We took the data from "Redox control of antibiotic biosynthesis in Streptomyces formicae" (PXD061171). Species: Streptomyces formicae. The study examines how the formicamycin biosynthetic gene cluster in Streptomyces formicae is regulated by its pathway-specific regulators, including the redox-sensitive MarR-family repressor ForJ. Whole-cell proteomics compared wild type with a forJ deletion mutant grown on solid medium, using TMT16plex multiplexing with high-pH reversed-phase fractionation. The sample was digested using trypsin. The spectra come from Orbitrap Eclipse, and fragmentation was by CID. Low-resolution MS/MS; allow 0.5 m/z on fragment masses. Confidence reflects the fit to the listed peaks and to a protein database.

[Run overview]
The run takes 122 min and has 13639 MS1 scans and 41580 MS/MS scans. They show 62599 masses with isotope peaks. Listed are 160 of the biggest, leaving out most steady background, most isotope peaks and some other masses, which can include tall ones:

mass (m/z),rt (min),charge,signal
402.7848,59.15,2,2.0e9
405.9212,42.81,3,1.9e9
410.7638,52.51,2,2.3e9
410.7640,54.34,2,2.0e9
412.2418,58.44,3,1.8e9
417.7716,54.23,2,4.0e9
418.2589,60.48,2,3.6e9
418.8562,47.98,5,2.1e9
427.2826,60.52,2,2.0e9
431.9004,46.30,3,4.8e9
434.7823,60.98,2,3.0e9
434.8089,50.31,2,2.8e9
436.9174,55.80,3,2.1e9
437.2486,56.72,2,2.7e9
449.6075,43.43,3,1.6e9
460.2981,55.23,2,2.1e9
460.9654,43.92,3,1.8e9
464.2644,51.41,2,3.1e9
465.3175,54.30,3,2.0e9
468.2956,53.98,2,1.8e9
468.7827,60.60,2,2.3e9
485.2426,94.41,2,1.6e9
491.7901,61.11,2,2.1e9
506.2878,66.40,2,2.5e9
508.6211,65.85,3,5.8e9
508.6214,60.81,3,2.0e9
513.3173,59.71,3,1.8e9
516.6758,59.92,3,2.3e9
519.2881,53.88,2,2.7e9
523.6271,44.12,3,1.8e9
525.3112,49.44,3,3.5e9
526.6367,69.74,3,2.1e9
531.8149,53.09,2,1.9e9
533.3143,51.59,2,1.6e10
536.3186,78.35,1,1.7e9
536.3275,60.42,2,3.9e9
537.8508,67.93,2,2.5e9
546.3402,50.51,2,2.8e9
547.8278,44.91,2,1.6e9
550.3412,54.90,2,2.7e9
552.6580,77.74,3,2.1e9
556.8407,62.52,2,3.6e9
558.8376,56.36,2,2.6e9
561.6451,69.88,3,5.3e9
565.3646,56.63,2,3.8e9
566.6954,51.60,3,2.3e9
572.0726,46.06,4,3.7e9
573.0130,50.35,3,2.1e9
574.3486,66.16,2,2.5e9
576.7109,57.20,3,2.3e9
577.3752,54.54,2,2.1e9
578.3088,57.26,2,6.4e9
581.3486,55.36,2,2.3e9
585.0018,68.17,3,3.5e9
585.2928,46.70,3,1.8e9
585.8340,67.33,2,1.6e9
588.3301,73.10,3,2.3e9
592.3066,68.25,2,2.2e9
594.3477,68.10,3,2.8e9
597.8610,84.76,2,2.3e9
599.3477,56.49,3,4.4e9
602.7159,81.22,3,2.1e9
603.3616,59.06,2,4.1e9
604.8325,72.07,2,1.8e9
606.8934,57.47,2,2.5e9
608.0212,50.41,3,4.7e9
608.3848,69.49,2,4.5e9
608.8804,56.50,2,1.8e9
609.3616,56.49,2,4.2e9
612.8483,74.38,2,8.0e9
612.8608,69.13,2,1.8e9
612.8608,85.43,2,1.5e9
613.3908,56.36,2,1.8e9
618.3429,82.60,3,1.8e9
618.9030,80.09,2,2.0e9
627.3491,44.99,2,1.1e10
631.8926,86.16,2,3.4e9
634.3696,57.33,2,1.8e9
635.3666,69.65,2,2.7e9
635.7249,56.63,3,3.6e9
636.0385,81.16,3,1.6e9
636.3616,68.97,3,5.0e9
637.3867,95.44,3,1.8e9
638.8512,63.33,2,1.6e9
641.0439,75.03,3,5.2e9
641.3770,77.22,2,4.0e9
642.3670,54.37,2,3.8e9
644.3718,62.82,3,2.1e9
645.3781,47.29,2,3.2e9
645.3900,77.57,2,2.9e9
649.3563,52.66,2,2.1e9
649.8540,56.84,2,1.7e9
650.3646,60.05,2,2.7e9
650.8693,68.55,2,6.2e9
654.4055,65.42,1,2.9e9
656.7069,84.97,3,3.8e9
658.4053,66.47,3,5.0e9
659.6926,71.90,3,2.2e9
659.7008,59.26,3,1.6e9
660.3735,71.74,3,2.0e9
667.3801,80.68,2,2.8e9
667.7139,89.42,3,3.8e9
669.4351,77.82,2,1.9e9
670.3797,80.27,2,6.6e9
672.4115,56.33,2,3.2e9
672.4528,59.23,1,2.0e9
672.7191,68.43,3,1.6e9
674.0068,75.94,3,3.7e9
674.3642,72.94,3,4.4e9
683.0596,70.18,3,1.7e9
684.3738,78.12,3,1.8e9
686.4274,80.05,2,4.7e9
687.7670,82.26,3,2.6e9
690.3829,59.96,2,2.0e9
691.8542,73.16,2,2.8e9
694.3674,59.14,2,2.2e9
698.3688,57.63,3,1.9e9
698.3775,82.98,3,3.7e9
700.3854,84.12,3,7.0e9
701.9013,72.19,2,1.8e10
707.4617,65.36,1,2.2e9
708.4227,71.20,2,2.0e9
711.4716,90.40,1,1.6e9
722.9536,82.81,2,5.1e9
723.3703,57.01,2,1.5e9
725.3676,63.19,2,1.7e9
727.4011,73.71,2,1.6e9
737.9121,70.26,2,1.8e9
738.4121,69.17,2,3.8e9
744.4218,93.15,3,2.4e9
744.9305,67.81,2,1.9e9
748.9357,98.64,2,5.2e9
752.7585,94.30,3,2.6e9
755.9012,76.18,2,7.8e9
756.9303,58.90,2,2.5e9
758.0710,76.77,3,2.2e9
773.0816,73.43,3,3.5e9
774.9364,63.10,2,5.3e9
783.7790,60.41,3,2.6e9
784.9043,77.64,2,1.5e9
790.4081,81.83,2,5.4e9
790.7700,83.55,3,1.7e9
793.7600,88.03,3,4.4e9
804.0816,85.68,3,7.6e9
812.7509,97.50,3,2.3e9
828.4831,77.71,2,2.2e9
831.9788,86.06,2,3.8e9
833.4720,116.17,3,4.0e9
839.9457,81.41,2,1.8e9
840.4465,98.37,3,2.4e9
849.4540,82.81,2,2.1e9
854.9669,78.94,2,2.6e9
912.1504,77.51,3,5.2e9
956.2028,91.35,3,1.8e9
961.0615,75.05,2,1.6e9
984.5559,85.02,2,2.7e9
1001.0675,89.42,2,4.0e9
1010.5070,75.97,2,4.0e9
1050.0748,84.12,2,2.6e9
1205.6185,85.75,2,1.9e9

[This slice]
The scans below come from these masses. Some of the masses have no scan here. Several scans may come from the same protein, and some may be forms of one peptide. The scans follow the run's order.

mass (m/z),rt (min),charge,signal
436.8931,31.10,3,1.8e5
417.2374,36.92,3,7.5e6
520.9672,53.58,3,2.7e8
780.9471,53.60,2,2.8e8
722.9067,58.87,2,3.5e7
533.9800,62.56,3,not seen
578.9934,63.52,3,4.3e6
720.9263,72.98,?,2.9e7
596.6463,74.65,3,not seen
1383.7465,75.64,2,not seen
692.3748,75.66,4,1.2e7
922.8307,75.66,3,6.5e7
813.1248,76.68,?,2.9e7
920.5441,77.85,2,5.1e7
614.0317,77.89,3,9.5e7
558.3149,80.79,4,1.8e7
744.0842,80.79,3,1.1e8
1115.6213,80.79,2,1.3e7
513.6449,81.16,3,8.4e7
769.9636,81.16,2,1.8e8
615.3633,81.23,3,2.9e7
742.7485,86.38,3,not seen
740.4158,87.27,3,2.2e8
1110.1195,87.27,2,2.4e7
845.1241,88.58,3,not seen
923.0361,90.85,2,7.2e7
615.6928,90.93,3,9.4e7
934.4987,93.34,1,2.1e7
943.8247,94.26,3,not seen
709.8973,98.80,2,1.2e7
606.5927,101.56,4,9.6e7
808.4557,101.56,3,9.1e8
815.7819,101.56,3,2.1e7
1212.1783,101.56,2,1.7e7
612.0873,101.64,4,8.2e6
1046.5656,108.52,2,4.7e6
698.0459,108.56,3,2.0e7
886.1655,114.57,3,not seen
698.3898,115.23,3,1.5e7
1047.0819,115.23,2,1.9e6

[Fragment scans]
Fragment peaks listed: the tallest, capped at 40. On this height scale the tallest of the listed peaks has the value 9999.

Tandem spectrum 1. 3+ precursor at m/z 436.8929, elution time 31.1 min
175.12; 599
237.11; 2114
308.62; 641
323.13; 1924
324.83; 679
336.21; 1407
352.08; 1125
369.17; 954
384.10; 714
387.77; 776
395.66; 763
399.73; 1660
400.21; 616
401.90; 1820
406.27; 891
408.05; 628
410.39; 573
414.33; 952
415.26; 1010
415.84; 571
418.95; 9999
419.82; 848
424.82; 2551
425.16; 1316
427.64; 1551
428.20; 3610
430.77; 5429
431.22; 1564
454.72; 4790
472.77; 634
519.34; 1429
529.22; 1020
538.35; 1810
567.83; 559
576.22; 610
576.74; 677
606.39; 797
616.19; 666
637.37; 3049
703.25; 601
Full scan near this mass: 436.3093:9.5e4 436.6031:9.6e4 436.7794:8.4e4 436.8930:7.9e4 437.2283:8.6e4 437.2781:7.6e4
Peaks accounted for:
- y1+ +R, 175.12
- y3+ +GH, 369.17
- y4+ +C[Carbamidomethyl], 529.22
- y5+ +S, 616.19
- y5++, 308.62
- y6+ +S, 703.25
- y7++ +S, 395.66
- b1+ +[TMTpro]-T, 406.27
- b2+ +L, 519.34
- b3+ +S, 606.39
- b8++, 567.83
- y6++ or y3-NH3+, 352.08
- precursor-H2O+++, 430.77
Rank 1: [TMTpro]-TLSSSC[Carbamidomethyl]GHR (99%)
From: Histidine kinase/HSP90-like ATPase domain-containing protein (KY5_6120c, A0A291QHV9)

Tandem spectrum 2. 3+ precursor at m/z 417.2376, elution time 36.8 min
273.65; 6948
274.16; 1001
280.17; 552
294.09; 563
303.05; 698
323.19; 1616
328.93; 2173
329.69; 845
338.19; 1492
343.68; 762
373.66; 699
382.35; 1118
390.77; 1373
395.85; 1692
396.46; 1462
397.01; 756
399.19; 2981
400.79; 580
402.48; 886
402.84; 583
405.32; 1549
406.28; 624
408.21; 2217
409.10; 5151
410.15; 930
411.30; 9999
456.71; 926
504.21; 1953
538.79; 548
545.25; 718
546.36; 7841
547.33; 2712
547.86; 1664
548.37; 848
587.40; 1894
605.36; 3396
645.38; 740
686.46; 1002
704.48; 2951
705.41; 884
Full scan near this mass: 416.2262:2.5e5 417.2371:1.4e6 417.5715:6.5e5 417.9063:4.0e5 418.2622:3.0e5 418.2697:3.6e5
Peaks accounted for:
- y2+ +YR, 338.19
- y4+ +HA, 546.36
- y4++, 273.65
- y5+ +V, 645.38
- y5++, 323.19
- y6++ +T, 373.66
- b3+ +[TMTpro]-AGA, 504.21
- b4+ +T, 605.36
- b5+ +V, 704.48
- b7++ +HA, 456.71
- b4-H2O+, 587.40
- b5-H2O+, 686.46
- b5-H2O++, 343.68
- a2+, 405.32
- y3+ or y7++, 409.10
- precursor-H2O+++, 411.30
- y4+ M+1, 547.33
- b5+ M+1, 705.41
Rank 1: [TMTpro]-AGATVHAYR (99%)
From: Carboxylesterase type B (KY5_0459c, A0A291Q1T8)

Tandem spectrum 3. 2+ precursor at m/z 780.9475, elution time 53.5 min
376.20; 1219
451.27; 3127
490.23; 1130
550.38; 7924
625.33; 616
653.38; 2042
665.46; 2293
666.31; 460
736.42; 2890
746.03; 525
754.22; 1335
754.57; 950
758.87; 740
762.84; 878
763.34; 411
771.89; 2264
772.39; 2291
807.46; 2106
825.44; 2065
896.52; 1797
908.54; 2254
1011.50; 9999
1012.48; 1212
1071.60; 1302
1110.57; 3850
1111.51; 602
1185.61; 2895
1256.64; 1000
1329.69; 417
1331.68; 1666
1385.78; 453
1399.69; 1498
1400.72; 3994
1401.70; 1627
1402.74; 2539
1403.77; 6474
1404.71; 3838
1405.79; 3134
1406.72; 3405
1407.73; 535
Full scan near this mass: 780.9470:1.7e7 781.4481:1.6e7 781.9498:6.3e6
Peaks accounted for:
- y1+ +K[TMTpro], 451.27
- y2+ +V, 550.38
- y3+ +D, 665.46
- y4+ +A, 736.42
- y5+ +A, 807.46
- y6+ +T, 908.54
- y7+ +Y, 1071.60
- y8+ +N, 1185.61
- b1+ +[TMTpro]-A, 376.20
- b2+ +N, 490.23
- b3+ +Y, 653.38
- b5+ +TA, 825.44
- b6+ +A, 896.52
- b7+ +D, 1011.50
- b8+ +V, 1110.57
- a3+, 625.33
- precursor-H2O++, 771.89
- y3+ M+1, 666.31
- b7+ M+1, 1012.48
- b8+ M+1, 1111.51
Rank 1: [TMTpro]-ANYTAADVK[TMTpro] (99%)
From: Elongation factor Ts (tsf, A0A291QGI1)

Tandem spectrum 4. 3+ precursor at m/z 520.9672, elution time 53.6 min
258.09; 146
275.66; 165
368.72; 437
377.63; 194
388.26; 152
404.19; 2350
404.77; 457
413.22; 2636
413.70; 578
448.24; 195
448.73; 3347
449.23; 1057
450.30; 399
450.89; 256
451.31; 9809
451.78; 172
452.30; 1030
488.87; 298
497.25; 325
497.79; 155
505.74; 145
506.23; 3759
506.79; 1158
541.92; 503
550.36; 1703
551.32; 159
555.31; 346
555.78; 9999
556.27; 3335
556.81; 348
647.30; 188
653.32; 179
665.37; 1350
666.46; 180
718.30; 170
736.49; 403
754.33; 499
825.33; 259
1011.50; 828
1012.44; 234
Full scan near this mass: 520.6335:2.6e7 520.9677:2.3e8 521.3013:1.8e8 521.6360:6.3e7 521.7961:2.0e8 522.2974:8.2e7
The same neutral mass as scan 3, in a different charge state and at about the same time. Recurring here: that scan's b3+, b5+, b7+, y1+, y2+, y3+ and y4+.
Peaks accounted for:
- y1+ +K[TMTpro], 451.31
- y2+ +V, 550.36
- y3+ +D, 665.37
- y4+ +A, 736.49
- b3+ +[TMTpro]-ANY, 653.32
- b4+ +T, 754.33
- b5+ +A, 825.33
- b5++, 413.22
- b6++ +A, 448.73
- b7+ +D, 1011.50
- b7++, 506.23
- b8++ +V, 555.78
- b7-H2O++, 497.25
- y5++ or b5-H2O++, 404.19
- y2+ M+1, 551.32
- y3+ M+1, 666.46
- b7+ M+1, 1012.44
Rank 1: [TMTpro]-ANYTAADVK[TMTpro] (99%)
From: Elongation factor Ts (tsf, A0A291QGI1)

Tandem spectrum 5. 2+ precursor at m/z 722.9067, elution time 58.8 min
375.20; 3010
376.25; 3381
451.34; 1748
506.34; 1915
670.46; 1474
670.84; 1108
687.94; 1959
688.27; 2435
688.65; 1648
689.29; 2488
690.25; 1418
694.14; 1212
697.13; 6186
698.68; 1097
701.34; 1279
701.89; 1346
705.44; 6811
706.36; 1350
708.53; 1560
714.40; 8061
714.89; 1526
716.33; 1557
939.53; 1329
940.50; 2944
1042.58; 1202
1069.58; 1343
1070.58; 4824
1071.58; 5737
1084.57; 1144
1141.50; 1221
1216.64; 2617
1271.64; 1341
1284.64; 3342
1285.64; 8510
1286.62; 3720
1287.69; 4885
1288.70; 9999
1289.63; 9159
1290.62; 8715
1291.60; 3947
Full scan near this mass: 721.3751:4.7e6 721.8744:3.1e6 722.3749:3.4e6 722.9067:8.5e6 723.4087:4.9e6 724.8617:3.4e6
Peaks accounted for:
- y3+ +LSR, 375.20
- y9+, 939.53
- b3+ +[TMTpro]-GGS, 506.34
- b5+ +PL, 716.33
- b9+, 1070.58
- a5+, 688.27
- a9+, 1042.58
Rank 1: [TMTpro]-GGSPLPAADLSR (40%)
From: Putative RNA polymerase sigma factor (KY5_0766c, A0A291Q2U0), if the peptide is right

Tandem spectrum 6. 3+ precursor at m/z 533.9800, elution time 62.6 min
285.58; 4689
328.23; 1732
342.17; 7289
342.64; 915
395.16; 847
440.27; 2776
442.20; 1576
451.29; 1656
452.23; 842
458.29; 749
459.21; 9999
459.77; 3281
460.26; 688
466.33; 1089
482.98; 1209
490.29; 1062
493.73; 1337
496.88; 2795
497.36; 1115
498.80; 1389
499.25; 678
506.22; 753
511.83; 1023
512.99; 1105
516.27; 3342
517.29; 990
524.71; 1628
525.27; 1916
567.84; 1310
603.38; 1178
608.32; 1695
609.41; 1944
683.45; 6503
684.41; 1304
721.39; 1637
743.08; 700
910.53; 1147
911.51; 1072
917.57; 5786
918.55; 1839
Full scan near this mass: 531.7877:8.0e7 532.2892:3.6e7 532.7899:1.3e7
Peaks accounted for:
- y3+ +GYR, 395.16
- y4+ +A, 466.33
- y6+ +AA, 608.32
- y7+ +I, 721.39
- y9+ +PV, 917.57
- y9++, 459.21
- y10++ +L, 516.27
- b1+ +[TMTpro]-H, 442.20
- b2++ +Q, 285.58
- b3+ +L, 683.45
- b3++, 342.17
- b5++ +PV, 440.27
- b6++ +I, 496.88
- b8++ +AA, 567.84
- b9++ +A, 603.38
- b3+ M+1, 684.41
- y9+ M+1, 918.55
Rank 1: [TMTpro]-HQLPVIAAAGYR (99%)
From: Putative epoxide hydrolase (KY5_0927c, A0A291Q382)

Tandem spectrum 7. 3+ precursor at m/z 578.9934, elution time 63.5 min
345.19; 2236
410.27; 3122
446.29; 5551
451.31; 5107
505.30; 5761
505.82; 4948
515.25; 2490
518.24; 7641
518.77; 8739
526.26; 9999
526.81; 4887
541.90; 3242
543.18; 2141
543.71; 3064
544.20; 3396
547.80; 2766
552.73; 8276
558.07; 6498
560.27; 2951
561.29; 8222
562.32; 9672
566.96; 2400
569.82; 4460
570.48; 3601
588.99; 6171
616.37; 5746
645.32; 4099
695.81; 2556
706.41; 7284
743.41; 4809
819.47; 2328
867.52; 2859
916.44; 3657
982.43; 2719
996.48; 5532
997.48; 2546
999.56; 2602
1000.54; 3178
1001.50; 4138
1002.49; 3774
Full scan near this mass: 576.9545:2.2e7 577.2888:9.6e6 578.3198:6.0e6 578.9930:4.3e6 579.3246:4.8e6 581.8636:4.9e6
Peaks accounted for:
- y3+ +LGR, 345.19
- y4+ +T, 446.29
- y6+ +GL, 616.37
- y9+ +GDQ, 916.44
- y10++ +I, 515.25
- b4+, 706.41
- b5+ +I, 819.47
- b9++, 588.99
- b10++ +L, 645.32
- b11++ +T, 695.81
- b8++ or b3-H2O+, 560.27
Rank 1: [TMTpro]-ATTQIGDQGLTLGR (60%) / [TMTpro]-ATTQIGDQGLTIGR (30%)
From: 3-ketoacyl-CoA thiolase (KY5_6198c, A0A291QI74)

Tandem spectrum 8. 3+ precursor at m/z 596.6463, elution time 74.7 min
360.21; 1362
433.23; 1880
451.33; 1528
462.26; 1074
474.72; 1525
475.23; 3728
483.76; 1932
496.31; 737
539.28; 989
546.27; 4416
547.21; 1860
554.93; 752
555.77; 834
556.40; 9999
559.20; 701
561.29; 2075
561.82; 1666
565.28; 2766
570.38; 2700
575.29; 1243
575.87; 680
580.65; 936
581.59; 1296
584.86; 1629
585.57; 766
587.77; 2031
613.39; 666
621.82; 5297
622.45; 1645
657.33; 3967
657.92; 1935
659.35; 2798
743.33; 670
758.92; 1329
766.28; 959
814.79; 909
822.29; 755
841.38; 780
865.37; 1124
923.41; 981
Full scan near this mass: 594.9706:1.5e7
Peaks accounted for:
- y3+ +GQR, 360.21
- y4+ +D, 475.23
- y5+ +A, 546.27
- y6+ +L, 659.35
- y7+ +Y, 822.29
- y8+ +T, 923.41
- y10++ +FV, 585.57
- b4+, 766.28
- b5+ +V, 865.37
- b6++ +T, 483.76
- b7++ +Y, 565.28
- b8++ +L, 621.82
- b9++ +A, 657.33
- b11++ +DG, 743.33
- b6-H2O++, 474.72
- b7-H2O++, 556.40
- a2+ or y8++, 462.26
- y5+ M+1, 547.21
Rank 1: [TMTpro]-GQEFVTYLADGQR (99%)
From: C2H2-type domain-containing protein (KY5_3353c, A0A291Q9I8)

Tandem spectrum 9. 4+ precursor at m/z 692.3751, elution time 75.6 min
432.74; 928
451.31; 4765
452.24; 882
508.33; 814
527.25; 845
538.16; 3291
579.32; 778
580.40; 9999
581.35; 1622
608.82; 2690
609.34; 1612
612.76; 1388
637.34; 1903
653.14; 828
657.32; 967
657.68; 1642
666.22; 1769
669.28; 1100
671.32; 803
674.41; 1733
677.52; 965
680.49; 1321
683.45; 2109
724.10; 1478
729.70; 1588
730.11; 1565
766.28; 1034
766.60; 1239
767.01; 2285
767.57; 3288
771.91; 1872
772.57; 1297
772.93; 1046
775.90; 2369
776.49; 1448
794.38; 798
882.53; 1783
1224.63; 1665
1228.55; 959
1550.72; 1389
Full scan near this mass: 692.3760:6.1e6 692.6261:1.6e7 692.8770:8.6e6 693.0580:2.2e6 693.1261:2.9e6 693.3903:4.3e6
Peaks accounted for:
- y1+ +K[TMTpro], 451.31
- y2+ +E, 580.40
- y4+ +DV, 794.38
- y8++, 608.82
- y11++ +PTQ, 771.91
- b5+, 882.53
- b8++ +GGG, 527.25
- b10+ +GN, 1224.63
- b10++, 612.76
- b13+ +PTQ, 1550.72
- b13++, 775.90
- b13-H2O++, 767.01
- y1+ M+1, 452.24
- y2+ M+1, 581.35
Rank 1: [TMTpro]-YTLTVGGGGNPTQPPDIDVEK[TMTpro] (90%)
From: Bifunctional protein (KY5_1314c, A0A291Q3Z8)

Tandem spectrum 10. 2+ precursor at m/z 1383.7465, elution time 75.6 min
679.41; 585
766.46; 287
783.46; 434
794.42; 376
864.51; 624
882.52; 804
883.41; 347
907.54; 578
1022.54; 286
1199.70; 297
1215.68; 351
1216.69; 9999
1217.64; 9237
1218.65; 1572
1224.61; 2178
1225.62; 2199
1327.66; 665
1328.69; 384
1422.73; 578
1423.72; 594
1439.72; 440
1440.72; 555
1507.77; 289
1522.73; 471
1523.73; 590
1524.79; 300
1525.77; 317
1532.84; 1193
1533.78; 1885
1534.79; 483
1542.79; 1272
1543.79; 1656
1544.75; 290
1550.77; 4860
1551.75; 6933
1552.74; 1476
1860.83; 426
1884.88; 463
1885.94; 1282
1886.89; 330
The same neutral mass as scan 9, in a different charge state and at about the same time. Shared peaks include scan 9's b5+, b10+, b13+ and y4+.
Peaks accounted for:
- y3+ +VEK[TMTpro], 679.41
- y4+ +D, 794.42
- y5+ +I, 907.54
- y6+ +D, 1022.54
- y8+ +PP, 1216.69
- y11+ +PTQ, 1542.79
- y16+, 1884.88
- b4+, 783.46
- b5+ +V, 882.52
- b10+, 1224.61
- b12+ +PT, 1422.73
- b13+ +Q, 1550.77
- y8-NH3+, 1199.70
- y9-NH3+, 1327.66
- y11-NH3+, 1525.77
- b5-H2O+, 864.51
- b13-H2O+, 1532.84
- b13-NH3+, 1533.78
- a13+, 1522.73
- b5+ M+1, 883.41
- y8+ M+1, 1217.64
- y9-NH3+ M+1, 1328.69
- b12+ M+1, 1423.72
- b13-NH3+ M+1, 1534.79
Rank 1: [TMTpro]-YTLTVGGGGNPTQPPDIDVEK[TMTpro] (90%)
From: Bifunctional protein (KY5_1314c, A0A291Q3Z8)

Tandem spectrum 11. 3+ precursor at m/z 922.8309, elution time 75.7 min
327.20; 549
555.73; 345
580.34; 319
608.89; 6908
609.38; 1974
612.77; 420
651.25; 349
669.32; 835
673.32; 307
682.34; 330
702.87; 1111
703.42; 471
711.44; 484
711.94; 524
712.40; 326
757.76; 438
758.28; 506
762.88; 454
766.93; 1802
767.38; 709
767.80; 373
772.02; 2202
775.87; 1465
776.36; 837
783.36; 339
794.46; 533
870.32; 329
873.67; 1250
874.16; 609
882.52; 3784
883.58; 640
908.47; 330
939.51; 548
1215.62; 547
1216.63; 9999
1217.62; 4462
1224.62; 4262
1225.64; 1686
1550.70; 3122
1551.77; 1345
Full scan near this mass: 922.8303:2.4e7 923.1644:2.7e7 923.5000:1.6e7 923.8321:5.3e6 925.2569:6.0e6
Same neutral mass as scan 9, at another charge and at about the same time. Shared peaks include scan 9's b10+, b10++, b13+, b13++, y2+, y4+, y8++ and y11++.
Peaks accounted for:
- y2+ +EK[TMTpro], 580.34
- y4+ +DV, 794.46
- y8+, 1216.63
- y8++, 608.89
- y11++ +PTQ, 772.02
- b3+ +[TMTpro]-YTL, 682.34
- b4+ +T, 783.36
- b5+ +V, 882.52
- b6+ +G, 939.51
- b9++ +GGG, 555.73
- b10+ +N, 1224.62
- b10++, 612.77
- b12++ +PT, 711.94
- b13+ +Q, 1550.70
- b13++, 775.87
- y11-H2O++, 762.88
- b12-H2O++, 702.87
- b13-H2O++, 766.93
- b5+ M+1, 883.58
- y8+ M+1, 1217.62
- b10+ M+1, 1225.64
- b13+ M+1, 1551.77
Rank 1: [TMTpro]-YTLTVGGGGNPTQPPDIDVEK[TMTpro] (90%)
From: Bifunctional protein (KY5_1314c, A0A291Q3Z8)

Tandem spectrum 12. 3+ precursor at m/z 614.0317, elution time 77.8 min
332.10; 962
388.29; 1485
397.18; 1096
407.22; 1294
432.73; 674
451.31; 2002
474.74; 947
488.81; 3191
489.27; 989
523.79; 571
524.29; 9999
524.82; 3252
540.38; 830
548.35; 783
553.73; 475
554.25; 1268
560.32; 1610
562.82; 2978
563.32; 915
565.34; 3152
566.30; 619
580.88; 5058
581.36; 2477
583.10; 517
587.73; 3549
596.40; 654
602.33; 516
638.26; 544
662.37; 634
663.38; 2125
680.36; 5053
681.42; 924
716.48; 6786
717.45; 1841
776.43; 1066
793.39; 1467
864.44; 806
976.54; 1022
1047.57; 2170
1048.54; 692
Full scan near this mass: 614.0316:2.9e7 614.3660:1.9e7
Peaks accounted for:
- y1+ +K[TMTpro], 451.31
- y2+ +N, 565.34
- y3+ +D, 680.36
- y4+ +L, 793.39
- y4++, 397.18
- y5+ +A, 864.44
- y5++, 432.73
- y7++ +PY, 562.82
- b4+, 716.48
- b5++ +P, 407.22
- b6+ +Y, 976.54
- b6++, 488.81
- b7+ +A, 1047.57
- b7++, 524.29
- b8++ +L, 580.88
- b9++ +D, 638.26
- y2-NH3+, 548.35
- y3-H2O+, 662.37
- y3-NH3+, 663.38
- y4-NH3+, 776.43
- y7-H2O++, 553.73
- a3+, 560.32
- y2+ M+1, 566.30
- y3+ M+1, 681.42
- b4+ M+1, 717.45
- b7+ M+1, 1048.54
Rank 1: [TMTpro]-LLGQPYALDNK[TMTpro] (99%)
From: Elongation factor Ts (tsf, A0A291QGI1)

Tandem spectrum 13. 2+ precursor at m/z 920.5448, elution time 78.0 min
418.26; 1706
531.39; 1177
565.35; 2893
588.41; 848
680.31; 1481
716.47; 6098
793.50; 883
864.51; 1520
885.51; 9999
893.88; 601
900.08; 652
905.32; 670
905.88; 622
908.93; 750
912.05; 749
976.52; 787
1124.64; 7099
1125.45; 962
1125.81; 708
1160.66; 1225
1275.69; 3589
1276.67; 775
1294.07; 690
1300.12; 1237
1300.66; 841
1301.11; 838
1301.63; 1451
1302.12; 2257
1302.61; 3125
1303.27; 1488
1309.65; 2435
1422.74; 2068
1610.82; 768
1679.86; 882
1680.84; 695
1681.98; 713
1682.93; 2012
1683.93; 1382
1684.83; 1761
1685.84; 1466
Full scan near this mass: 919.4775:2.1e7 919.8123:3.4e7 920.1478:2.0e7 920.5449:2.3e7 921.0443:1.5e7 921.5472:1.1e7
Same neutral mass as scan 12, in a different charge state and at about the same time. The peaks in common include scan 12's b4+, b6+, y2+, y3+, y4+ and y5+.
Peaks accounted for:
- y2+ +NK[TMTpro], 565.35
- y3+ +D, 680.31
- y4+ +L, 793.50
- y5+ +A, 864.51
- y7+ +PY, 1124.64
- y9+ +GQ, 1309.65
- y10+ +L, 1422.74
- b1+ +[TMTpro]-L, 418.26
- b2+ +L, 531.39
- b3+ +G, 588.41
- b4+ +Q, 716.47
- b6+ +PY, 976.52
- b8+ +AL, 1160.66
- b9+ +D, 1275.69
- y7+ M+1, 1125.45
- b9+ M+1, 1276.67
Rank 1: [TMTpro]-LLGQPYALDNK[TMTpro] (99%)
From: Elongation factor Ts (tsf, A0A291QGI1)

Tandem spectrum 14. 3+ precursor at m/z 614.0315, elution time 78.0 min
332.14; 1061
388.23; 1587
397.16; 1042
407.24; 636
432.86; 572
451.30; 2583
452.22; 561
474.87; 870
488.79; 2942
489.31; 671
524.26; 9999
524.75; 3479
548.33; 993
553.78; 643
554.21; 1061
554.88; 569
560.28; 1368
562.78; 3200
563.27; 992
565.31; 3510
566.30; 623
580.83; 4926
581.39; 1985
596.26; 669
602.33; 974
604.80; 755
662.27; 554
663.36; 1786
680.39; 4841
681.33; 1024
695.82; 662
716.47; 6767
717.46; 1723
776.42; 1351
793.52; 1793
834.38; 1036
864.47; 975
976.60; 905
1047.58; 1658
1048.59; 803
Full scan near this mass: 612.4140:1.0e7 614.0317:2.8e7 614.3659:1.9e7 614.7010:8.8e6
Same precursor as scan 12 and at about the same time. The peaks in common include scan 12's y1+, y2+, y3+, y4+, y4++, y5+, y5++ and y7++.
Peaks accounted for:
- y1+ +K[TMTpro], 451.30
- y2+ +N, 565.31
- y3+ +D, 680.39
- y4+ +L, 793.52
- y4++, 397.16
- y5+ +A, 864.47
- y5++, 432.86
- y7++ +PY, 562.78
- b4+, 716.47
- b5++ +P, 407.24
- b6+ +Y, 976.60
- b6++, 488.79
- b7+ +A, 1047.58
- b7++, 524.26
- b8++ +L, 580.83
- y2-NH3+, 548.33
- y3-H2O+, 662.27
- y3-NH3+, 663.36
- y4-NH3+, 776.42
- y7-H2O++, 553.78
- y1+ M+1, 452.22
- y2+ M+1, 566.30
- y3+ M+1, 681.33
- b4+ M+1, 717.46
- b7+ M+1, 1048.59
Rank 1: [TMTpro]-LLGQPYALDNK[TMTpro] (99%)
From: Elongation factor Ts (tsf, A0A291QGI1)

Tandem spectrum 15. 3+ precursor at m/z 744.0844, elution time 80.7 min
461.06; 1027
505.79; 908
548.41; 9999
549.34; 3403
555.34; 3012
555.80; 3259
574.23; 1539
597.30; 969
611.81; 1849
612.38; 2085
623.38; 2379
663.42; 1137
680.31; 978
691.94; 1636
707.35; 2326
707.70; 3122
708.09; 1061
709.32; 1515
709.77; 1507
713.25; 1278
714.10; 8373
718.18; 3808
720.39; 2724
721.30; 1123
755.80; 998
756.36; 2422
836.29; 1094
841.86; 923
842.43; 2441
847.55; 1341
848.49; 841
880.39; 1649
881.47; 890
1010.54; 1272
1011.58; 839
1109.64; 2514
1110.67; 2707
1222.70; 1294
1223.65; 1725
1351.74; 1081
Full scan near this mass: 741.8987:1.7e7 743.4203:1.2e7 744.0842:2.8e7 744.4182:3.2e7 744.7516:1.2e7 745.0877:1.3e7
Peaks accounted for:
- y2+ +PK[TMTpro], 548.41
- y3+ +D, 663.42
- y4+ +G, 720.39
- y5+ +C[Carbamidomethyl], 880.39
- b6+, 847.55
- b7+ +Y, 1010.54
- b7++, 505.79
- b8+ +V, 1109.64
- b8++, 555.80
- b9+ +L, 1222.70
- b9++, 611.81
- b11++ +QC[Carbamidomethyl], 756.36
- b13++ +GD, 842.43
- y2+ M+1, 549.34
- y4+ M+1, 721.30
- b6+ M+1, 848.49
- y5+ M+1, 881.47
- b7+ M+1, 1011.58
Rank 1: [TMTpro]-LTTGGIYVLQC[Carbamidomethyl]GDPK[TMTpro] (99%)
From: Putative peptidyl-prolyl cis-trans isomerase B (PPIase B) (Rotamase B) (KY5_1295, A0A291Q471)

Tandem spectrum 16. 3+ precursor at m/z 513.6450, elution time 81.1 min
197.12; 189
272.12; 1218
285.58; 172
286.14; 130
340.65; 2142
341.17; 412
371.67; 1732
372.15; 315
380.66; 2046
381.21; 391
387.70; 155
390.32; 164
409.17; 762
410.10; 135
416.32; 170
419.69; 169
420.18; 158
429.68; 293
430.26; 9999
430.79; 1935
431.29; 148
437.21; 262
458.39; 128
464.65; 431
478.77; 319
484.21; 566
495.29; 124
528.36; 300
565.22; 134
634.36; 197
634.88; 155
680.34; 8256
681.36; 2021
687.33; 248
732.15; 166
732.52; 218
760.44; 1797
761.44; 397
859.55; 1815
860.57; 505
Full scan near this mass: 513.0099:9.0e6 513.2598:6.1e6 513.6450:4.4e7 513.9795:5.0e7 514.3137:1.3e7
Peaks accounted for:
- y2+ +PR, 272.12
- y4+ +PD, 484.21
- y6+ +PV, 680.34
- y6++, 340.65
- b5+, 760.44
- b6+ +V, 859.55
- b6++, 430.26
- b7++ +P, 478.77
- b8++ +V, 528.36
- a5+, 732.52
- y6+ M+1, 681.36
- b6+ M+1, 860.57
Rank 1: [TMTpro]-ALLSAVPVPDPR (90%)
From: Oligopeptide transport ATP-binding protein OppF (KY5_5633, A0A291QG36)

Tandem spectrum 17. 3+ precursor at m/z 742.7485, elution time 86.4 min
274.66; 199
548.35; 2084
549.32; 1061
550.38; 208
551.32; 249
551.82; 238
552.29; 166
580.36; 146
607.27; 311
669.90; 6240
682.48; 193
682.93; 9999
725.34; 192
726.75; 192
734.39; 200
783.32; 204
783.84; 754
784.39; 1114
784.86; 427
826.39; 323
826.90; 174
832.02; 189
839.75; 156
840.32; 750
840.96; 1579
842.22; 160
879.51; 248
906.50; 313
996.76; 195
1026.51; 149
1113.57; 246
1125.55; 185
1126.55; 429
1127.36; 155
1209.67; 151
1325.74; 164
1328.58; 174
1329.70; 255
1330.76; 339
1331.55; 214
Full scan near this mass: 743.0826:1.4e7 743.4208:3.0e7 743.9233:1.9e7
Peaks accounted for: no ion series assigned
Rank 1: unassigned

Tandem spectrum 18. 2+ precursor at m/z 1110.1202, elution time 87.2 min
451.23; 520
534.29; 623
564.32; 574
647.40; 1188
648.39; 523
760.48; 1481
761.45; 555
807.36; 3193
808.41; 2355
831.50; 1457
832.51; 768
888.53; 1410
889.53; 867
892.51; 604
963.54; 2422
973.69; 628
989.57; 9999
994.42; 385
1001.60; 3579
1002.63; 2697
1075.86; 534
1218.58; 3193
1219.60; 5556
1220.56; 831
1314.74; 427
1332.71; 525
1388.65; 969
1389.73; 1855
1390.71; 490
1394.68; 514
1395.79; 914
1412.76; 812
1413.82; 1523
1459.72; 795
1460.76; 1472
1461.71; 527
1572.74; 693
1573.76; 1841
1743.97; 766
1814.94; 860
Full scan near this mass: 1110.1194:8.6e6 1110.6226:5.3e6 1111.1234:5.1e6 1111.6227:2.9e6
Peaks accounted for:
- y7+, 807.36
- y11+, 1218.58
- y13+ +GL, 1388.65
- y14+ +A, 1459.72
- y15+ +L, 1572.74
- b3+ +[TMTpro]-TAG, 534.29
- b4+ +I, 647.40
- b5+ +L, 760.48
- b6+ +A, 831.50
- b7+ +G, 888.53
- b8+ +L, 1001.60
- b12+, 1412.76
- y12-NH3+, 1314.74
- b12-H2O+, 1394.68
- b12-NH3+, 1395.79
- a8+, 973.69
- b4+ M+1, 648.39
- b5+ M+1, 761.45
- b6+ M+1, 832.51
- b7+ M+1, 889.53
- b8+ M+1, 1002.63
Rank 1: [TMTpro]-TAGILAGLPQSVPGYSIDR (90%)
From: 3-ketoacyl-CoA thiolase (KY5_6198c, A0A291QI74)

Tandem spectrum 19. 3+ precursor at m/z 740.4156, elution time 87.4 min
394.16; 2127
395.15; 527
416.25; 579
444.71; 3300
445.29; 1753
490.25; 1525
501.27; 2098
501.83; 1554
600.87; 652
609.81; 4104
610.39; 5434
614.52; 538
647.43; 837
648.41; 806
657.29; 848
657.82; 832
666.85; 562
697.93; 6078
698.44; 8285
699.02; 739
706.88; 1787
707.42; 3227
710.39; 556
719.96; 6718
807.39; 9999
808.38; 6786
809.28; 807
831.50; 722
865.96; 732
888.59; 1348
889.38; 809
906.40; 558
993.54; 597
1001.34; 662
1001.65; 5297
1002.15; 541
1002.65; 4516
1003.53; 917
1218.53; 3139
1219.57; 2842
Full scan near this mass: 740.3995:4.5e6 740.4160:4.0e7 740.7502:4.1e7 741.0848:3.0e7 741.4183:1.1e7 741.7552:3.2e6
Same neutral mass as scan 18, at another charge and at about the same time. Shared peaks include that scan's b4+, b6+, b7+, b8+, y7+ and y11+.
Peaks accounted for:
- y4+, 490.25
- y6+ +GY, 710.39
- y7+ +P, 807.39
- y8+ +V, 906.40
- y9+ +S, 993.54
- y11+ +PQ, 1218.53
- y11++, 609.81
- b4+, 647.43
- b6+ +LA, 831.50
- b6++, 416.25
- b7+ +G, 888.59
- b8+ +L, 1001.65
- b8++, 501.27
- b12++, 707.42
- b15++ +PGY, 865.96
- y11-H2O++, 600.87
- b12-H2O++, 697.93
- b11++ or y12-H2O++, 657.29
- y11+ M+1, 1219.57
Rank 1: [TMTpro]-TAGILAGLPQSVPGYSIDR (99%)
From: 3-ketoacyl-CoA thiolase (KY5_6198c, A0A291QI74)

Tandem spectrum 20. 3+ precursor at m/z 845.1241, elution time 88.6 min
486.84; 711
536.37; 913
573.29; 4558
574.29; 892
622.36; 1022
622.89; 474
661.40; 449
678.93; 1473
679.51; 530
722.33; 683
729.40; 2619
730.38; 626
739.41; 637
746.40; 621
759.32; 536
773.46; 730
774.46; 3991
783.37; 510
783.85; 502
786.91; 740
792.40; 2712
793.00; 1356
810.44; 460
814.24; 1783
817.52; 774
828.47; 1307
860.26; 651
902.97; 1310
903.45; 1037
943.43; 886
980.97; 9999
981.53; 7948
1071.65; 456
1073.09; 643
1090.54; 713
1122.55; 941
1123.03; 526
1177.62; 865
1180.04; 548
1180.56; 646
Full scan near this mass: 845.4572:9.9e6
Peaks accounted for:
- y6+, 573.29
- y7+ +R, 729.40
- y8+ +V, 828.47
- y9+ +D, 943.43
- y10+ +F, 1090.54
- y11+ +S, 1177.62
- b5+, 773.46
- b8+ +QAV, 1071.65
- b8++, 536.37
- b10++ +DG, 622.36
- b11++ +L, 678.93
- b15++, 902.97
- b16++ +R, 980.97
- b19++ +PGE, 1122.55
- y8-H2O+, 810.44
- b13-H2O++, 786.91
- y6+ M+1, 574.29
- y7+ M+1, 730.38
Rank 1: [TMTpro]-QVAAVQAVDGLSFDVRPGETLG (90%)
From: Oligopeptide transport ATP-binding protein OppF (KY5_5633, A0A291QG36)

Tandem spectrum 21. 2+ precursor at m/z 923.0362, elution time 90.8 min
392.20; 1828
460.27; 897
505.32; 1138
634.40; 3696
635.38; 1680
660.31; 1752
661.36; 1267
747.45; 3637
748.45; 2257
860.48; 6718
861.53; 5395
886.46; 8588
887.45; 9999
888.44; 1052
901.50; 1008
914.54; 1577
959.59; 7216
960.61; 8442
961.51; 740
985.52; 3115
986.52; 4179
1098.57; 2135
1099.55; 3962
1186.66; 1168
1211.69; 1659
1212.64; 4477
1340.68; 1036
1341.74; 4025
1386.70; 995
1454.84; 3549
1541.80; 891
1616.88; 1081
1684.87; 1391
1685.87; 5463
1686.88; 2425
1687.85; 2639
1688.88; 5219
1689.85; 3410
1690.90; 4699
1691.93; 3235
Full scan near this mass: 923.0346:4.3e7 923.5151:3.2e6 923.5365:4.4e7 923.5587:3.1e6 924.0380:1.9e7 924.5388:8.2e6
Peaks accounted for:
- y4+, 460.27
- y6+ +AE, 660.31
- y8+ +PE, 886.46
- y9+ +V, 985.52
- y10+ +L, 1098.57
- y11+ +L, 1211.69
- y12+ +E, 1340.68
- b1+ +[TMTpro]-S, 392.20
- b2+ +I, 505.32
- b3+ +E, 634.40
- b4+ +L, 747.45
- b5+ +L, 860.48
- b6+ +V, 959.59
- b3+ M+1, 635.38
- b4+ M+1, 748.45
Rank 1: [TMTpro]-SIELLVPEAELTAR (99%)
From: Dihydroxy-acid dehydratase (ilvD, A0A291QDH3)

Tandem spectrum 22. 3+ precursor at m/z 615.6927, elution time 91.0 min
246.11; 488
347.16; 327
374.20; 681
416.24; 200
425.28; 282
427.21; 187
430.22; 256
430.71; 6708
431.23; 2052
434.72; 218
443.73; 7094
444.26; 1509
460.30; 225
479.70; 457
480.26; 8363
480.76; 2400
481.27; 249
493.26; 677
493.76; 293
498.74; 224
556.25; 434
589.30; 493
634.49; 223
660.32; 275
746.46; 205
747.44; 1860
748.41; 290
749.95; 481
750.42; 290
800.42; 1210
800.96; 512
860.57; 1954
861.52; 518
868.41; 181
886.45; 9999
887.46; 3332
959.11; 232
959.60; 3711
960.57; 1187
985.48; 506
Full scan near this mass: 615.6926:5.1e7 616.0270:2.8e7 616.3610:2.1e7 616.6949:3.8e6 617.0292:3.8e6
Same neutral mass as scan 21, at another charge and at about the same time. Recurring here: scan 21's b3+, b4+, b5+, b6+, y4+, y6+, y8+ and y9+.
Peaks accounted for:
- y2+ +AR, 246.11
- y3+ +T, 347.16
- y4+ +L, 460.30
- y5+ +E, 589.30
- y6+ +A, 660.32
- y8+ +PE, 886.45
- y8++, 443.73
- y9+ +V, 985.48
- y9++, 493.26
- b3+ +[TMTpro]-SIE, 634.49
- b4+ +L, 747.44
- b5+ +L, 860.57
- b5++, 430.71
- b6+ +V, 959.60
- b6++, 480.26
- b11++, 749.95
- b12++ +T, 800.42
- y8-H2O+, 868.41
- y8-H2O++, 434.72
- b4+ M+1, 748.41
- b5+ M+1, 861.52
- y8+ M+1, 887.46
- b6+ M+1, 960.57
Rank 1: [TMTpro]-SIELLVPEAELTAR (99%)
From: Dihydroxy-acid dehydratase (ilvD, A0A291QDH3)

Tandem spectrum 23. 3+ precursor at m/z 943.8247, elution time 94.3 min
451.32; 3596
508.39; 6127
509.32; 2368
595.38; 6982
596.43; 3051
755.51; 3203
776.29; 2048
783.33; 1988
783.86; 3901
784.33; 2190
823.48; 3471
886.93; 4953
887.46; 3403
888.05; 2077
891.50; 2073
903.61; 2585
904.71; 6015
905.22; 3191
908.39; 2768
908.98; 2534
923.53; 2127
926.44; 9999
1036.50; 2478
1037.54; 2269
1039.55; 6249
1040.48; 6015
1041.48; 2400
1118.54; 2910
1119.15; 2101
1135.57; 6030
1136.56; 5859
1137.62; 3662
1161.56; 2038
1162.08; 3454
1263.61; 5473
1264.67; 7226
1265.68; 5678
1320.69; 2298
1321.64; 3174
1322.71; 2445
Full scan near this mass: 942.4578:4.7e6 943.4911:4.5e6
Peaks accounted for:
- y1+ +K[TMTpro], 451.32
- y12++, 783.86
- b9+, 908.39
- b12+ +EPE, 1263.61
- b15++ +VMG, 776.29
- y17++ or b20++, 1039.55
Rank 1: LVSYAFAGVEPEVMGYGPIPATEK[TMTpro] (45%)
From: 3-ketoacyl-CoA thiolase (KY5_6198c, A0A291QI74), if the peptide is right

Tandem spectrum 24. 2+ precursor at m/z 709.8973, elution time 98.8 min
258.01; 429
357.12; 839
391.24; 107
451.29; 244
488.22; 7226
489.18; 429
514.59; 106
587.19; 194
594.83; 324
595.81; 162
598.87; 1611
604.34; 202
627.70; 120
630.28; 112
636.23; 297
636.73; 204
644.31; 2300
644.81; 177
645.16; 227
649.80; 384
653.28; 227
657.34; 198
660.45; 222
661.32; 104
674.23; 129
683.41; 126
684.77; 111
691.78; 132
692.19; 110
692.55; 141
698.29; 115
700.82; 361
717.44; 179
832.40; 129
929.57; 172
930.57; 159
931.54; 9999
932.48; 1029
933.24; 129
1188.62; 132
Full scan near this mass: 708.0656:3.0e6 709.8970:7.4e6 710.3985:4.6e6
Peaks accounted for:
- y4+, 488.22
- b3+ +[TMTpro]-LGE, 604.34
- b6+ +LDV, 931.54
- b8+ +PC[Carbamidomethyl], 1188.62
- precursor-H2O++, 700.82
- y4+ M+1, 489.18
- b6+ M+1, 932.48
Rank 1: [TMTpro]-LGELDVPC[Carbamidomethyl]VL (99%)
From: Alpha/beta hydrolase fold (KY5_7104, A0A291QKM5)

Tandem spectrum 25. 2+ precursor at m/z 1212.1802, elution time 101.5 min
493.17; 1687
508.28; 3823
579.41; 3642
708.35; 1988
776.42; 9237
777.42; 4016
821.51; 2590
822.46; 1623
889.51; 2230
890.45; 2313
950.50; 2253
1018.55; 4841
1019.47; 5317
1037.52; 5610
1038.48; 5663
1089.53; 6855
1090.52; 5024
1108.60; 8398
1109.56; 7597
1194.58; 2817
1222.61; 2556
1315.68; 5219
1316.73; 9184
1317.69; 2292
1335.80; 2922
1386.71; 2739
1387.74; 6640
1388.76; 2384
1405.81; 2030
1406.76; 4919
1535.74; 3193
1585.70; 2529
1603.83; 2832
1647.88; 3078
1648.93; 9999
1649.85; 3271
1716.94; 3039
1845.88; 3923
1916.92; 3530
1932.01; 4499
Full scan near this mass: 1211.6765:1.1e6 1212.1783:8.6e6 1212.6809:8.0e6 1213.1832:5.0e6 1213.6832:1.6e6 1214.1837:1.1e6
Peaks accounted for:
- y2+ +GK[TMTpro], 508.28
- y3+ +A, 579.41
- y4+ +E, 708.35
- y5+ +I, 821.51
- y6+ +E, 950.50
- y7+ +S, 1037.52
- y8+ +A, 1108.60
- y11+ +ALL, 1405.81
- y13+ +LE, 1647.88
- b2+ +[TMTpro]-TS, 493.17
- b5+ +PAD, 776.42
- b6+ +L, 889.51
- b7+ +E, 1018.55
- b8+ +A, 1089.53
- b10+ +LL, 1315.68
- b11+ +A, 1386.71
- b5+ M+1, 777.42
- y5+ M+1, 822.46
- b8+ M+1, 1090.52
Rank 1: [TMTpro]-TSPADLEALLASEIEAGK[TMTpro] (99%)
From: Elongation factor Ts (tsf, A0A291QGI1)

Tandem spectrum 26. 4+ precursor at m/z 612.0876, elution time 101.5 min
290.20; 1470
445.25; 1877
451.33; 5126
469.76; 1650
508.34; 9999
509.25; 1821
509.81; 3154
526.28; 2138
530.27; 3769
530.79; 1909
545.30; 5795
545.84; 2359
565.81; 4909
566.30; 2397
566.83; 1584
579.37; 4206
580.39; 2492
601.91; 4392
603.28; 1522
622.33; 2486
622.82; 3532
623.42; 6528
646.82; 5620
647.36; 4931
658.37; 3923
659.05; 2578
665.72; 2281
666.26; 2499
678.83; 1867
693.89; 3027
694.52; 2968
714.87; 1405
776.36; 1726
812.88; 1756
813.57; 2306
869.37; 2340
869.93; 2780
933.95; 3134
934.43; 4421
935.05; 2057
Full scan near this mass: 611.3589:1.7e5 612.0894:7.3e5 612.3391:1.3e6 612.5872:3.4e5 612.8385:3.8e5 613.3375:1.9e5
Compared with scan 25, the neutral mass is about 21.98 Da heavier. Recurring here: scan 25's b5+, y2+ and y3+.
Peaks accounted for:
- y1+ +K[TMTpro], 451.33
- y2+ +G, 508.34
- y3+ +A, 579.37
- y3++, 290.20
- y7++, 530.27
- y8++ +A, 565.81
- y9++ +L, 622.82
- y10++ +L, 678.83
- y11++ +A, 714.87
- b5+, 776.36
- b9++, 601.91
- b10++ +L, 658.37
- b11++ +A, 693.89
- b13++ +SE[Cation:Na], 812.88
- b14++ +I, 869.93
- b15++ +E, 934.43
- y2+ M+1, 509.25
Rank 1: [TMTpro]-TSPADLEALLASEIEAGK[TMTpro] with a sodium ion in place of a proton (+21.982 Da) (unlocalised) (90%)
From: Elongation factor Ts (tsf, A0A291QGI1)

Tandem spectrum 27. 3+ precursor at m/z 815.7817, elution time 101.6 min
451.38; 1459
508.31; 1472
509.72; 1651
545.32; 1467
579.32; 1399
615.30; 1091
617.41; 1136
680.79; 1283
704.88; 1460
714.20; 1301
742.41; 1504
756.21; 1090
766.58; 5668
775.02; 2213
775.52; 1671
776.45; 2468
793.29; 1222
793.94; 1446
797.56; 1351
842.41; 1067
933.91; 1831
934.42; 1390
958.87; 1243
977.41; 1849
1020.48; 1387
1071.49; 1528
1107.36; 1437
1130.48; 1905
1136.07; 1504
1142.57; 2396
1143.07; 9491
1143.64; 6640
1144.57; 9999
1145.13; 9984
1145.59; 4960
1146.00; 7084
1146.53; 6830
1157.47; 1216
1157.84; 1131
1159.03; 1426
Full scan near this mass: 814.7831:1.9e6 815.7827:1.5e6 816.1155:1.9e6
Peaks accounted for:
- y1+ +K[TMTpro], 451.38
- y2+ +G, 508.31
- y3+ +A, 579.32
- y8+, 1130.48
- y16++, 977.41
- y17++ +S, 1020.48
- b5+, 776.45
- b15++, 933.91
- b8-H2O+, 1071.49
Rank 1: [TMTpro]-TSPADLEALLASEIEAGK[TMTpro] with a sodium ion in place of a proton (+21.982 Da) (unlocalised) (40%)
From: Elongation factor Ts (tsf, A0A291QGI1), if the peptide is right

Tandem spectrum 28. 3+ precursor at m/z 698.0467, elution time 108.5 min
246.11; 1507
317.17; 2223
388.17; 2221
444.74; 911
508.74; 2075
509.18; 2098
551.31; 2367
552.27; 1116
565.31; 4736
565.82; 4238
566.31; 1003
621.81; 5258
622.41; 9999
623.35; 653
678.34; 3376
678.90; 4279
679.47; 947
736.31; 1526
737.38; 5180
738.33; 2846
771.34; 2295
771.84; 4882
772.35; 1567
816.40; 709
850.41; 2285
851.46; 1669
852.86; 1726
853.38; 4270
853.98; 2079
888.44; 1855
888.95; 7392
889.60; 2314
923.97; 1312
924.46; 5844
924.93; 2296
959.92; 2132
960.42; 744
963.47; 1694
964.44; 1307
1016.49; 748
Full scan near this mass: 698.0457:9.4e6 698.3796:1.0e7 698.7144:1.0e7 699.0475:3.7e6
Peaks accounted for:
- y2+ +AR, 246.11
- y3+ +A, 317.17
- y4+ +A, 388.17
- y5+ +Y, 551.31
- y6+ +A, 622.41
- y7+ +D, 737.38
- y8+ +L, 850.41
- y9+ +I, 963.47
- b5+, 816.40
- b7+ +AE, 1016.49
- b7++, 508.74
- b8++ +I, 565.31
- b9++ +I, 621.81
- b10++ +L, 678.34
- b11++ +D, 736.31
- b12++ +A, 771.84
- b13++ +Y, 853.38
- b14++ +A, 888.95
- b15++ +A, 924.46
- b16++ +A, 959.92
- y5+ M+1, 552.27
- y6+ M+1, 623.35
- y7+ M+1, 738.33
- y9+ M+1, 964.44
Rank 1: [TMTpro]-EPDAVAEIILDAYAAAR (99%)
From: Alpha/beta hydrolase fold (KY5_7104, A0A291QKM5)

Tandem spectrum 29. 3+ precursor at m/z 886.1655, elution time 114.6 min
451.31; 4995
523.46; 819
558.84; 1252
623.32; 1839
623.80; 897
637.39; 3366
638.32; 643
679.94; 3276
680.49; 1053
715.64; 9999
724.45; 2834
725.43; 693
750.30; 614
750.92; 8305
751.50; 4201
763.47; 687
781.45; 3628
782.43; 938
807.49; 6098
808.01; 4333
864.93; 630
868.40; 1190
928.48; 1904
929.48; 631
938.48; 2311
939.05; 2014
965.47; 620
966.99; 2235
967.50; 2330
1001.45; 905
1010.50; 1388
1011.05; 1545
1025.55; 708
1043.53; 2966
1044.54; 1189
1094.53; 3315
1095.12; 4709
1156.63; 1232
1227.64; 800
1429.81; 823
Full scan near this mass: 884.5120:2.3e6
Peaks accounted for:
- y1+ +K[TMTpro], 451.31
- y2+ +W, 637.39
- y3+ +S, 724.45
- y4+ +G, 781.45
- y5+ +F, 928.48
- y6+ +D, 1043.53
- y7+ +L, 1156.63
- y8+ +A, 1227.64
- b8++, 523.46
- b9++ +A, 558.84
- b10++ +E, 623.32
- b11++ +L, 679.94
- b12+ +A, 1429.81
- b12++, 715.64
- b13++ +A, 750.92
- b14++ +L, 807.49
- b15++ +D, 864.93
- b16++ +F, 938.48
- b17++ +G, 967.50
- y4-H2O+, 763.47
- y6-H2O+, 1025.55
- b18-H2O++, 1001.45
- b19-H2O++, 1094.53
- b18++ or y16-H2O++, 1010.50
- y2+ M+1, 638.32
- y3+ M+1, 725.43
- y4+ M+1, 782.43
- y6+ M+1, 1044.54
Rank 1: [TMTpro]-GAVSALELAELAALDFGSWK[TMTpro] (90%)
From: Glycerophosphoryl diester phosphodiesterase (KY5_3969, A0A291QBX0)

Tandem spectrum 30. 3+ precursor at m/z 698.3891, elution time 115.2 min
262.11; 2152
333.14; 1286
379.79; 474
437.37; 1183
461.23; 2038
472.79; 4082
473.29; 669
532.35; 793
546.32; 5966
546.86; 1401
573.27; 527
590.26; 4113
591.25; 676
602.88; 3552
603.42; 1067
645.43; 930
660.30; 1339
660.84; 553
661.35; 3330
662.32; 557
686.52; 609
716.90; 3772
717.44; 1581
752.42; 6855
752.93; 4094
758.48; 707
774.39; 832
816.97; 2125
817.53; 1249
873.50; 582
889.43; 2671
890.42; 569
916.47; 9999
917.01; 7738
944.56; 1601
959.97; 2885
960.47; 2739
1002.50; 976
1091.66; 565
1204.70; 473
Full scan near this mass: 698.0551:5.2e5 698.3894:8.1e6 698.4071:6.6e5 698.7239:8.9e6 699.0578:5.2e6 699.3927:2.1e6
Peaks accounted for:
- y2+ +SR, 262.11
- y3+ +A, 333.14
- y4+ +Q, 461.23
- y5+ +E, 590.26
- y6+ +A, 661.35
- y7+ +L, 774.39
- y8+ +D, 889.43
- y9+ +L, 1002.50
- b3+ +[TMTpro]-GAV, 532.35
- b4+ +L, 645.43
- b5+ +L, 758.48
- b5++, 379.79
- b6+ +D, 873.50
- b6++, 437.37
- b7+ +A, 944.56
- b7++, 472.79
- b8+ +F, 1091.66
- b8++, 546.32
- b9+ +L, 1204.70
- b9++, 602.88
- b10++ +D, 660.30
- b11++ +L, 716.90
- b12++ +A, 752.42
- b13++ +E, 816.97
- b15++ +QA, 916.47
- b16++ +S, 959.97
- y5-NH3+, 573.27
- y5+ M+1, 591.25
- y6+ M+1, 662.32
- y8+ M+1, 890.42
Rank 1: [TMTpro]-GAVLLDAFLDLAEQASR (99%)
From: Transcriptional regulator, TetR family (KY5_2280c, A0A291Q6X3)

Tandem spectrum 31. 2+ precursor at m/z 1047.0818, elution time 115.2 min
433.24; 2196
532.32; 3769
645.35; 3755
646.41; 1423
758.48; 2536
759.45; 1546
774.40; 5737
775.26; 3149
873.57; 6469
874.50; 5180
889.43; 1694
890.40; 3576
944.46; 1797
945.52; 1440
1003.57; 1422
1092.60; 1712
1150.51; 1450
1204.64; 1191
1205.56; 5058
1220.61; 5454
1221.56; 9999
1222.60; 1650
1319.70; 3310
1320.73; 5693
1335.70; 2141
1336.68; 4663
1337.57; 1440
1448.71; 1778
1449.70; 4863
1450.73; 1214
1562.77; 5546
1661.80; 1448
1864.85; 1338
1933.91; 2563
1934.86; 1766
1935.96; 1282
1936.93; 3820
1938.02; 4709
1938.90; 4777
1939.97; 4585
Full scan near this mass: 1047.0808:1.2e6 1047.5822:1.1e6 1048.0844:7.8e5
The same neutral mass as scan 30, in a different charge state and at about the same time. The peaks in common include that scan's b3+, b4+, b5+, b6+, b7+, b9+, y7+ and y8+.
Peaks accounted for:
- y7+, 774.40
- y8+ +D, 889.43
- y11+ +AFL, 1220.61
- y12+ +D, 1335.70
- y13+ +L, 1448.71
- b2+ +[TMTpro]-GA, 433.24
- b3+ +V, 532.32
- b4+ +L, 645.35
- b5+ +L, 758.48
- b6+ +D, 873.57
- b7+ +A, 944.46
- b9+ +FL, 1204.64
- b10+ +D, 1319.70
- b4+ M+1, 646.41
- b5+ M+1, 759.45
- y7+ M+1, 775.26
Rank 1: [TMTpro]-GAVLLDAFLDLAEQASR (99%)
From: Transcriptional regulator, TetR family (KY5_2280c, A0A291Q6X3)

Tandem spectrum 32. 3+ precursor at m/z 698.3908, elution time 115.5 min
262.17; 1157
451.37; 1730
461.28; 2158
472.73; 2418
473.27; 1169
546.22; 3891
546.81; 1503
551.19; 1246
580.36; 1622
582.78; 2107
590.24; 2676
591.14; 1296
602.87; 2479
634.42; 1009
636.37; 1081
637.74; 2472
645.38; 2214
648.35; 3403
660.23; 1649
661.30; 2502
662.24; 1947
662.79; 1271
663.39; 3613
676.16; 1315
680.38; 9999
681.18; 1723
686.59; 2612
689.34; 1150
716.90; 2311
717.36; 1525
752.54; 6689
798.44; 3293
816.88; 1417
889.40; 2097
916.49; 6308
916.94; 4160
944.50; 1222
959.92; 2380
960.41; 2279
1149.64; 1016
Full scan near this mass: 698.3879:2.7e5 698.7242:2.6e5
Same neutral mass as scan 31, at another charge and at about the same time. Recurring here: that scan's b4+, b7+ and y8+.
Peaks accounted for:
- y2+ +SR, 262.17
- y4+ +QA, 461.28
- y5+ +E, 590.24
- y6+ +A, 661.30
- y8+ +DL, 889.40
- y10+ +FL, 1149.64
- b4+, 645.38
- b7+ +LDA, 944.50
- b8++ +F, 546.22
- b9++ +L, 602.87
- b11++ +DL, 716.90
- b12++ +A, 752.54
- b13++ +E, 816.88
- b15++ +QA, 916.49
- b16++ +S, 959.92
- y5+ M+1, 591.14
Rank 1: [TMTpro]-GAVLLDAFLDLAEQASR (90%)
From: Transcriptional regulator, TetR family (KY5_2280c, A0A291Q6X3)

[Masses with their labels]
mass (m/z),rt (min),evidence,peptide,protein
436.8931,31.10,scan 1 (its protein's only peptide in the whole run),[TMTpro]-TLSSSC[Carbamidomethyl]GHR,Histidine kinase/HSP90-like ATPase domain-containing protein (A0A291QHV9) (rests on one peptide)
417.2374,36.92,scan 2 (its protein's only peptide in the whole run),[TMTpro]-AGATVHAYR,Carboxylesterase type B (A0A291Q1T8) (rests on one peptide)
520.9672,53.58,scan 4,[TMTpro]-ANYTAADVK[TMTpro],tsf
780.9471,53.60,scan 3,[TMTpro]-ANYTAADVK[TMTpro],tsf
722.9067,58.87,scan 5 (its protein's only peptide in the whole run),[TMTpro]-GGSPLPAADLSR (only a guess),"Putative RNA polymerase sigma factor (A0A291Q2U0), if the peptide is right (rests on one peptide)"
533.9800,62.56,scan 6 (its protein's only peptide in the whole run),[TMTpro]-HQLPVIAAAGYR,Putative epoxide hydrolase (A0A291Q382) (rests on one peptide)
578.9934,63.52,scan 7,[TMTpro]-ATTQIGDQGLTLGR (I or L uncertain),3-ketoacyl-CoA thiolase (A0A291QI74)
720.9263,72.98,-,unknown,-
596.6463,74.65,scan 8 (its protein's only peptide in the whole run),[TMTpro]-GQEFVTYLADGQR,C2H2-type domain-containing protein (A0A291Q9I8) (rests on one peptide)
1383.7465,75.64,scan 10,[TMTpro]-YTLTVGGGGNPTQPPDIDVEK[TMTpro],Bifunctional protein (A0A291Q3Z8)
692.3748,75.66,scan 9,[TMTpro]-YTLTVGGGGNPTQPPDIDVEK[TMTpro],Bifunctional protein (A0A291Q3Z8)
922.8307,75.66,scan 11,[TMTpro]-YTLTVGGGGNPTQPPDIDVEK[TMTpro],Bifunctional protein (A0A291Q3Z8)
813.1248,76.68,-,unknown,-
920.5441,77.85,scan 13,[TMTpro]-LLGQPYALDNK[TMTpro],tsf
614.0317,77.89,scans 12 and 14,[TMTpro]-LLGQPYALDNK[TMTpro],tsf
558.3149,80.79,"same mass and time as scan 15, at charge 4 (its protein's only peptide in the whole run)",[TMTpro]-LTTGGIYVLQC[Carbamidomethyl]GDPK[TMTpro],Putative peptidyl-prolyl cis-trans isomerase B (PPIase B) (Rotamase B) (A0A291Q471) (rests on one peptide)
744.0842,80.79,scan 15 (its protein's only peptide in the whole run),[TMTpro]-LTTGGIYVLQC[Carbamidomethyl]GDPK[TMTpro],Putative peptidyl-prolyl cis-trans isomerase B (PPIase B) (Rotamase B) (A0A291Q471) (rests on one peptide)
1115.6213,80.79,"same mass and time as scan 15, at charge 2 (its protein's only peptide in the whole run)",[TMTpro]-LTTGGIYVLQC[Carbamidomethyl]GDPK[TMTpro],Putative peptidyl-prolyl cis-trans isomerase B (PPIase B) (Rotamase B) (A0A291Q471) (rests on one peptide)
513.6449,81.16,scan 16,[TMTpro]-ALLSAVPVPDPR,Oligopeptide transport ATP-binding protein OppF (A0A291QG36)
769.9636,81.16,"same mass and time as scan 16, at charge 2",[TMTpro]-ALLSAVPVPDPR,Oligopeptide transport ATP-binding protein OppF (A0A291QG36)
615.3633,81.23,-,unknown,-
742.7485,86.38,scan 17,unknown,-
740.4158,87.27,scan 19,[TMTpro]-TAGILAGLPQSVPGYSIDR,3-ketoacyl-CoA thiolase (A0A291QI74)
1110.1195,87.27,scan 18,[TMTpro]-TAGILAGLPQSVPGYSIDR,3-ketoacyl-CoA thiolase (A0A291QI74)
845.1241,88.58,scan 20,[TMTpro]-QVAAVQAVDGLSFDVRPGETLG,Oligopeptide transport ATP-binding protein OppF (A0A291QG36)
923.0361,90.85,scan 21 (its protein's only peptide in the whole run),[TMTpro]-SIELLVPEAELTAR,ilvD (rests on one peptide)
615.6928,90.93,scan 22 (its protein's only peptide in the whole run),[TMTpro]-SIELLVPEAELTAR,ilvD (rests on one peptide)
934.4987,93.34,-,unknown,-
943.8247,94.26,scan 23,LVSYAFAGVEPEVMGYGPIPATEK[TMTpro] (only a guess),"3-ketoacyl-CoA thiolase (A0A291QI74), if the peptide is right"
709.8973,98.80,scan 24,[TMTpro]-LGELDVPC[Carbamidomethyl]VL,Alpha/beta hydrolase fold (A0A291QKM5)
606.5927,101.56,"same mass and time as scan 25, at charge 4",[TMTpro]-TSPADLEALLASEIEAGK[TMTpro],tsf
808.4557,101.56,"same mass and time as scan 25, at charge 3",[TMTpro]-TSPADLEALLASEIEAGK[TMTpro],tsf
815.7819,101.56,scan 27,[TMTpro]-TSPADLEALLASEIEAGK[TMTpro] with a sodium ion in place of a proton (+21.982 Da) (unlocalised) (only a guess),"tsf, if the peptide is right"
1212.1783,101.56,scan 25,[TMTpro]-TSPADLEALLASEIEAGK[TMTpro],tsf
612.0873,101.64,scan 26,[TMTpro]-TSPADLEALLASEIEAGK[TMTpro] with a sodium ion in place of a proton (+21.982 Da); the site is not settled,tsf
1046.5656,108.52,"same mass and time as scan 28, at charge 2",[TMTpro]-EPDAVAEIILDAYAAAR,Alpha/beta hydrolase fold (A0A291QKM5)
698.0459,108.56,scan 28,[TMTpro]-EPDAVAEIILDAYAAAR,Alpha/beta hydrolase fold (A0A291QKM5)
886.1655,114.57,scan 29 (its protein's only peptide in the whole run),[TMTpro]-GAVSALELAELAALDFGSWK[TMTpro],Glycerophosphoryl diester phosphodiesterase (A0A291QBX0) (rests on one peptide)
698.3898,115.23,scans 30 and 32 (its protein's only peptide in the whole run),[TMTpro]-GAVLLDAFLDLAEQASR,"Transcriptional regulator, TetR family (A0A291Q6X3) (rests on one peptide)"
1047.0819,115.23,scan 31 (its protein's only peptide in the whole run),[TMTpro]-GAVLLDAFLDLAEQASR,"Transcriptional regulator, TetR family (A0A291Q6X3) (rests on one peptide)"

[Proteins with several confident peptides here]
- Scans 3, 4, 12, 13, 14, 25 and 26: 3 peptides of Elongation factor Ts (tsf, A0A291QGI1). These scans cover residues 2-10, 105-122 and 244-254 of its 278 residues. Scan 27 may belong here too.
- Scans 7, 18 and 19: 2 peptides of 3-ketoacyl-CoA thiolase (KY5_6198c, A0A291QI74). These scans cover residues 62-94 of its 408 residues. Scan 23 may belong here too.
- Scans 16 and 20: 2 peptides of Oligopeptide transport ATP-binding protein OppF (KY5_5633, A0A291QG36). These scans cover residues 43-64 and 272-283 of its 403 residues.
- Scans 24 and 28: 2 peptides of Alpha/beta hydrolase fold (KY5_7104, A0A291QKM5). These scans cover residues 199-208 and 248-264 of its 264 residues.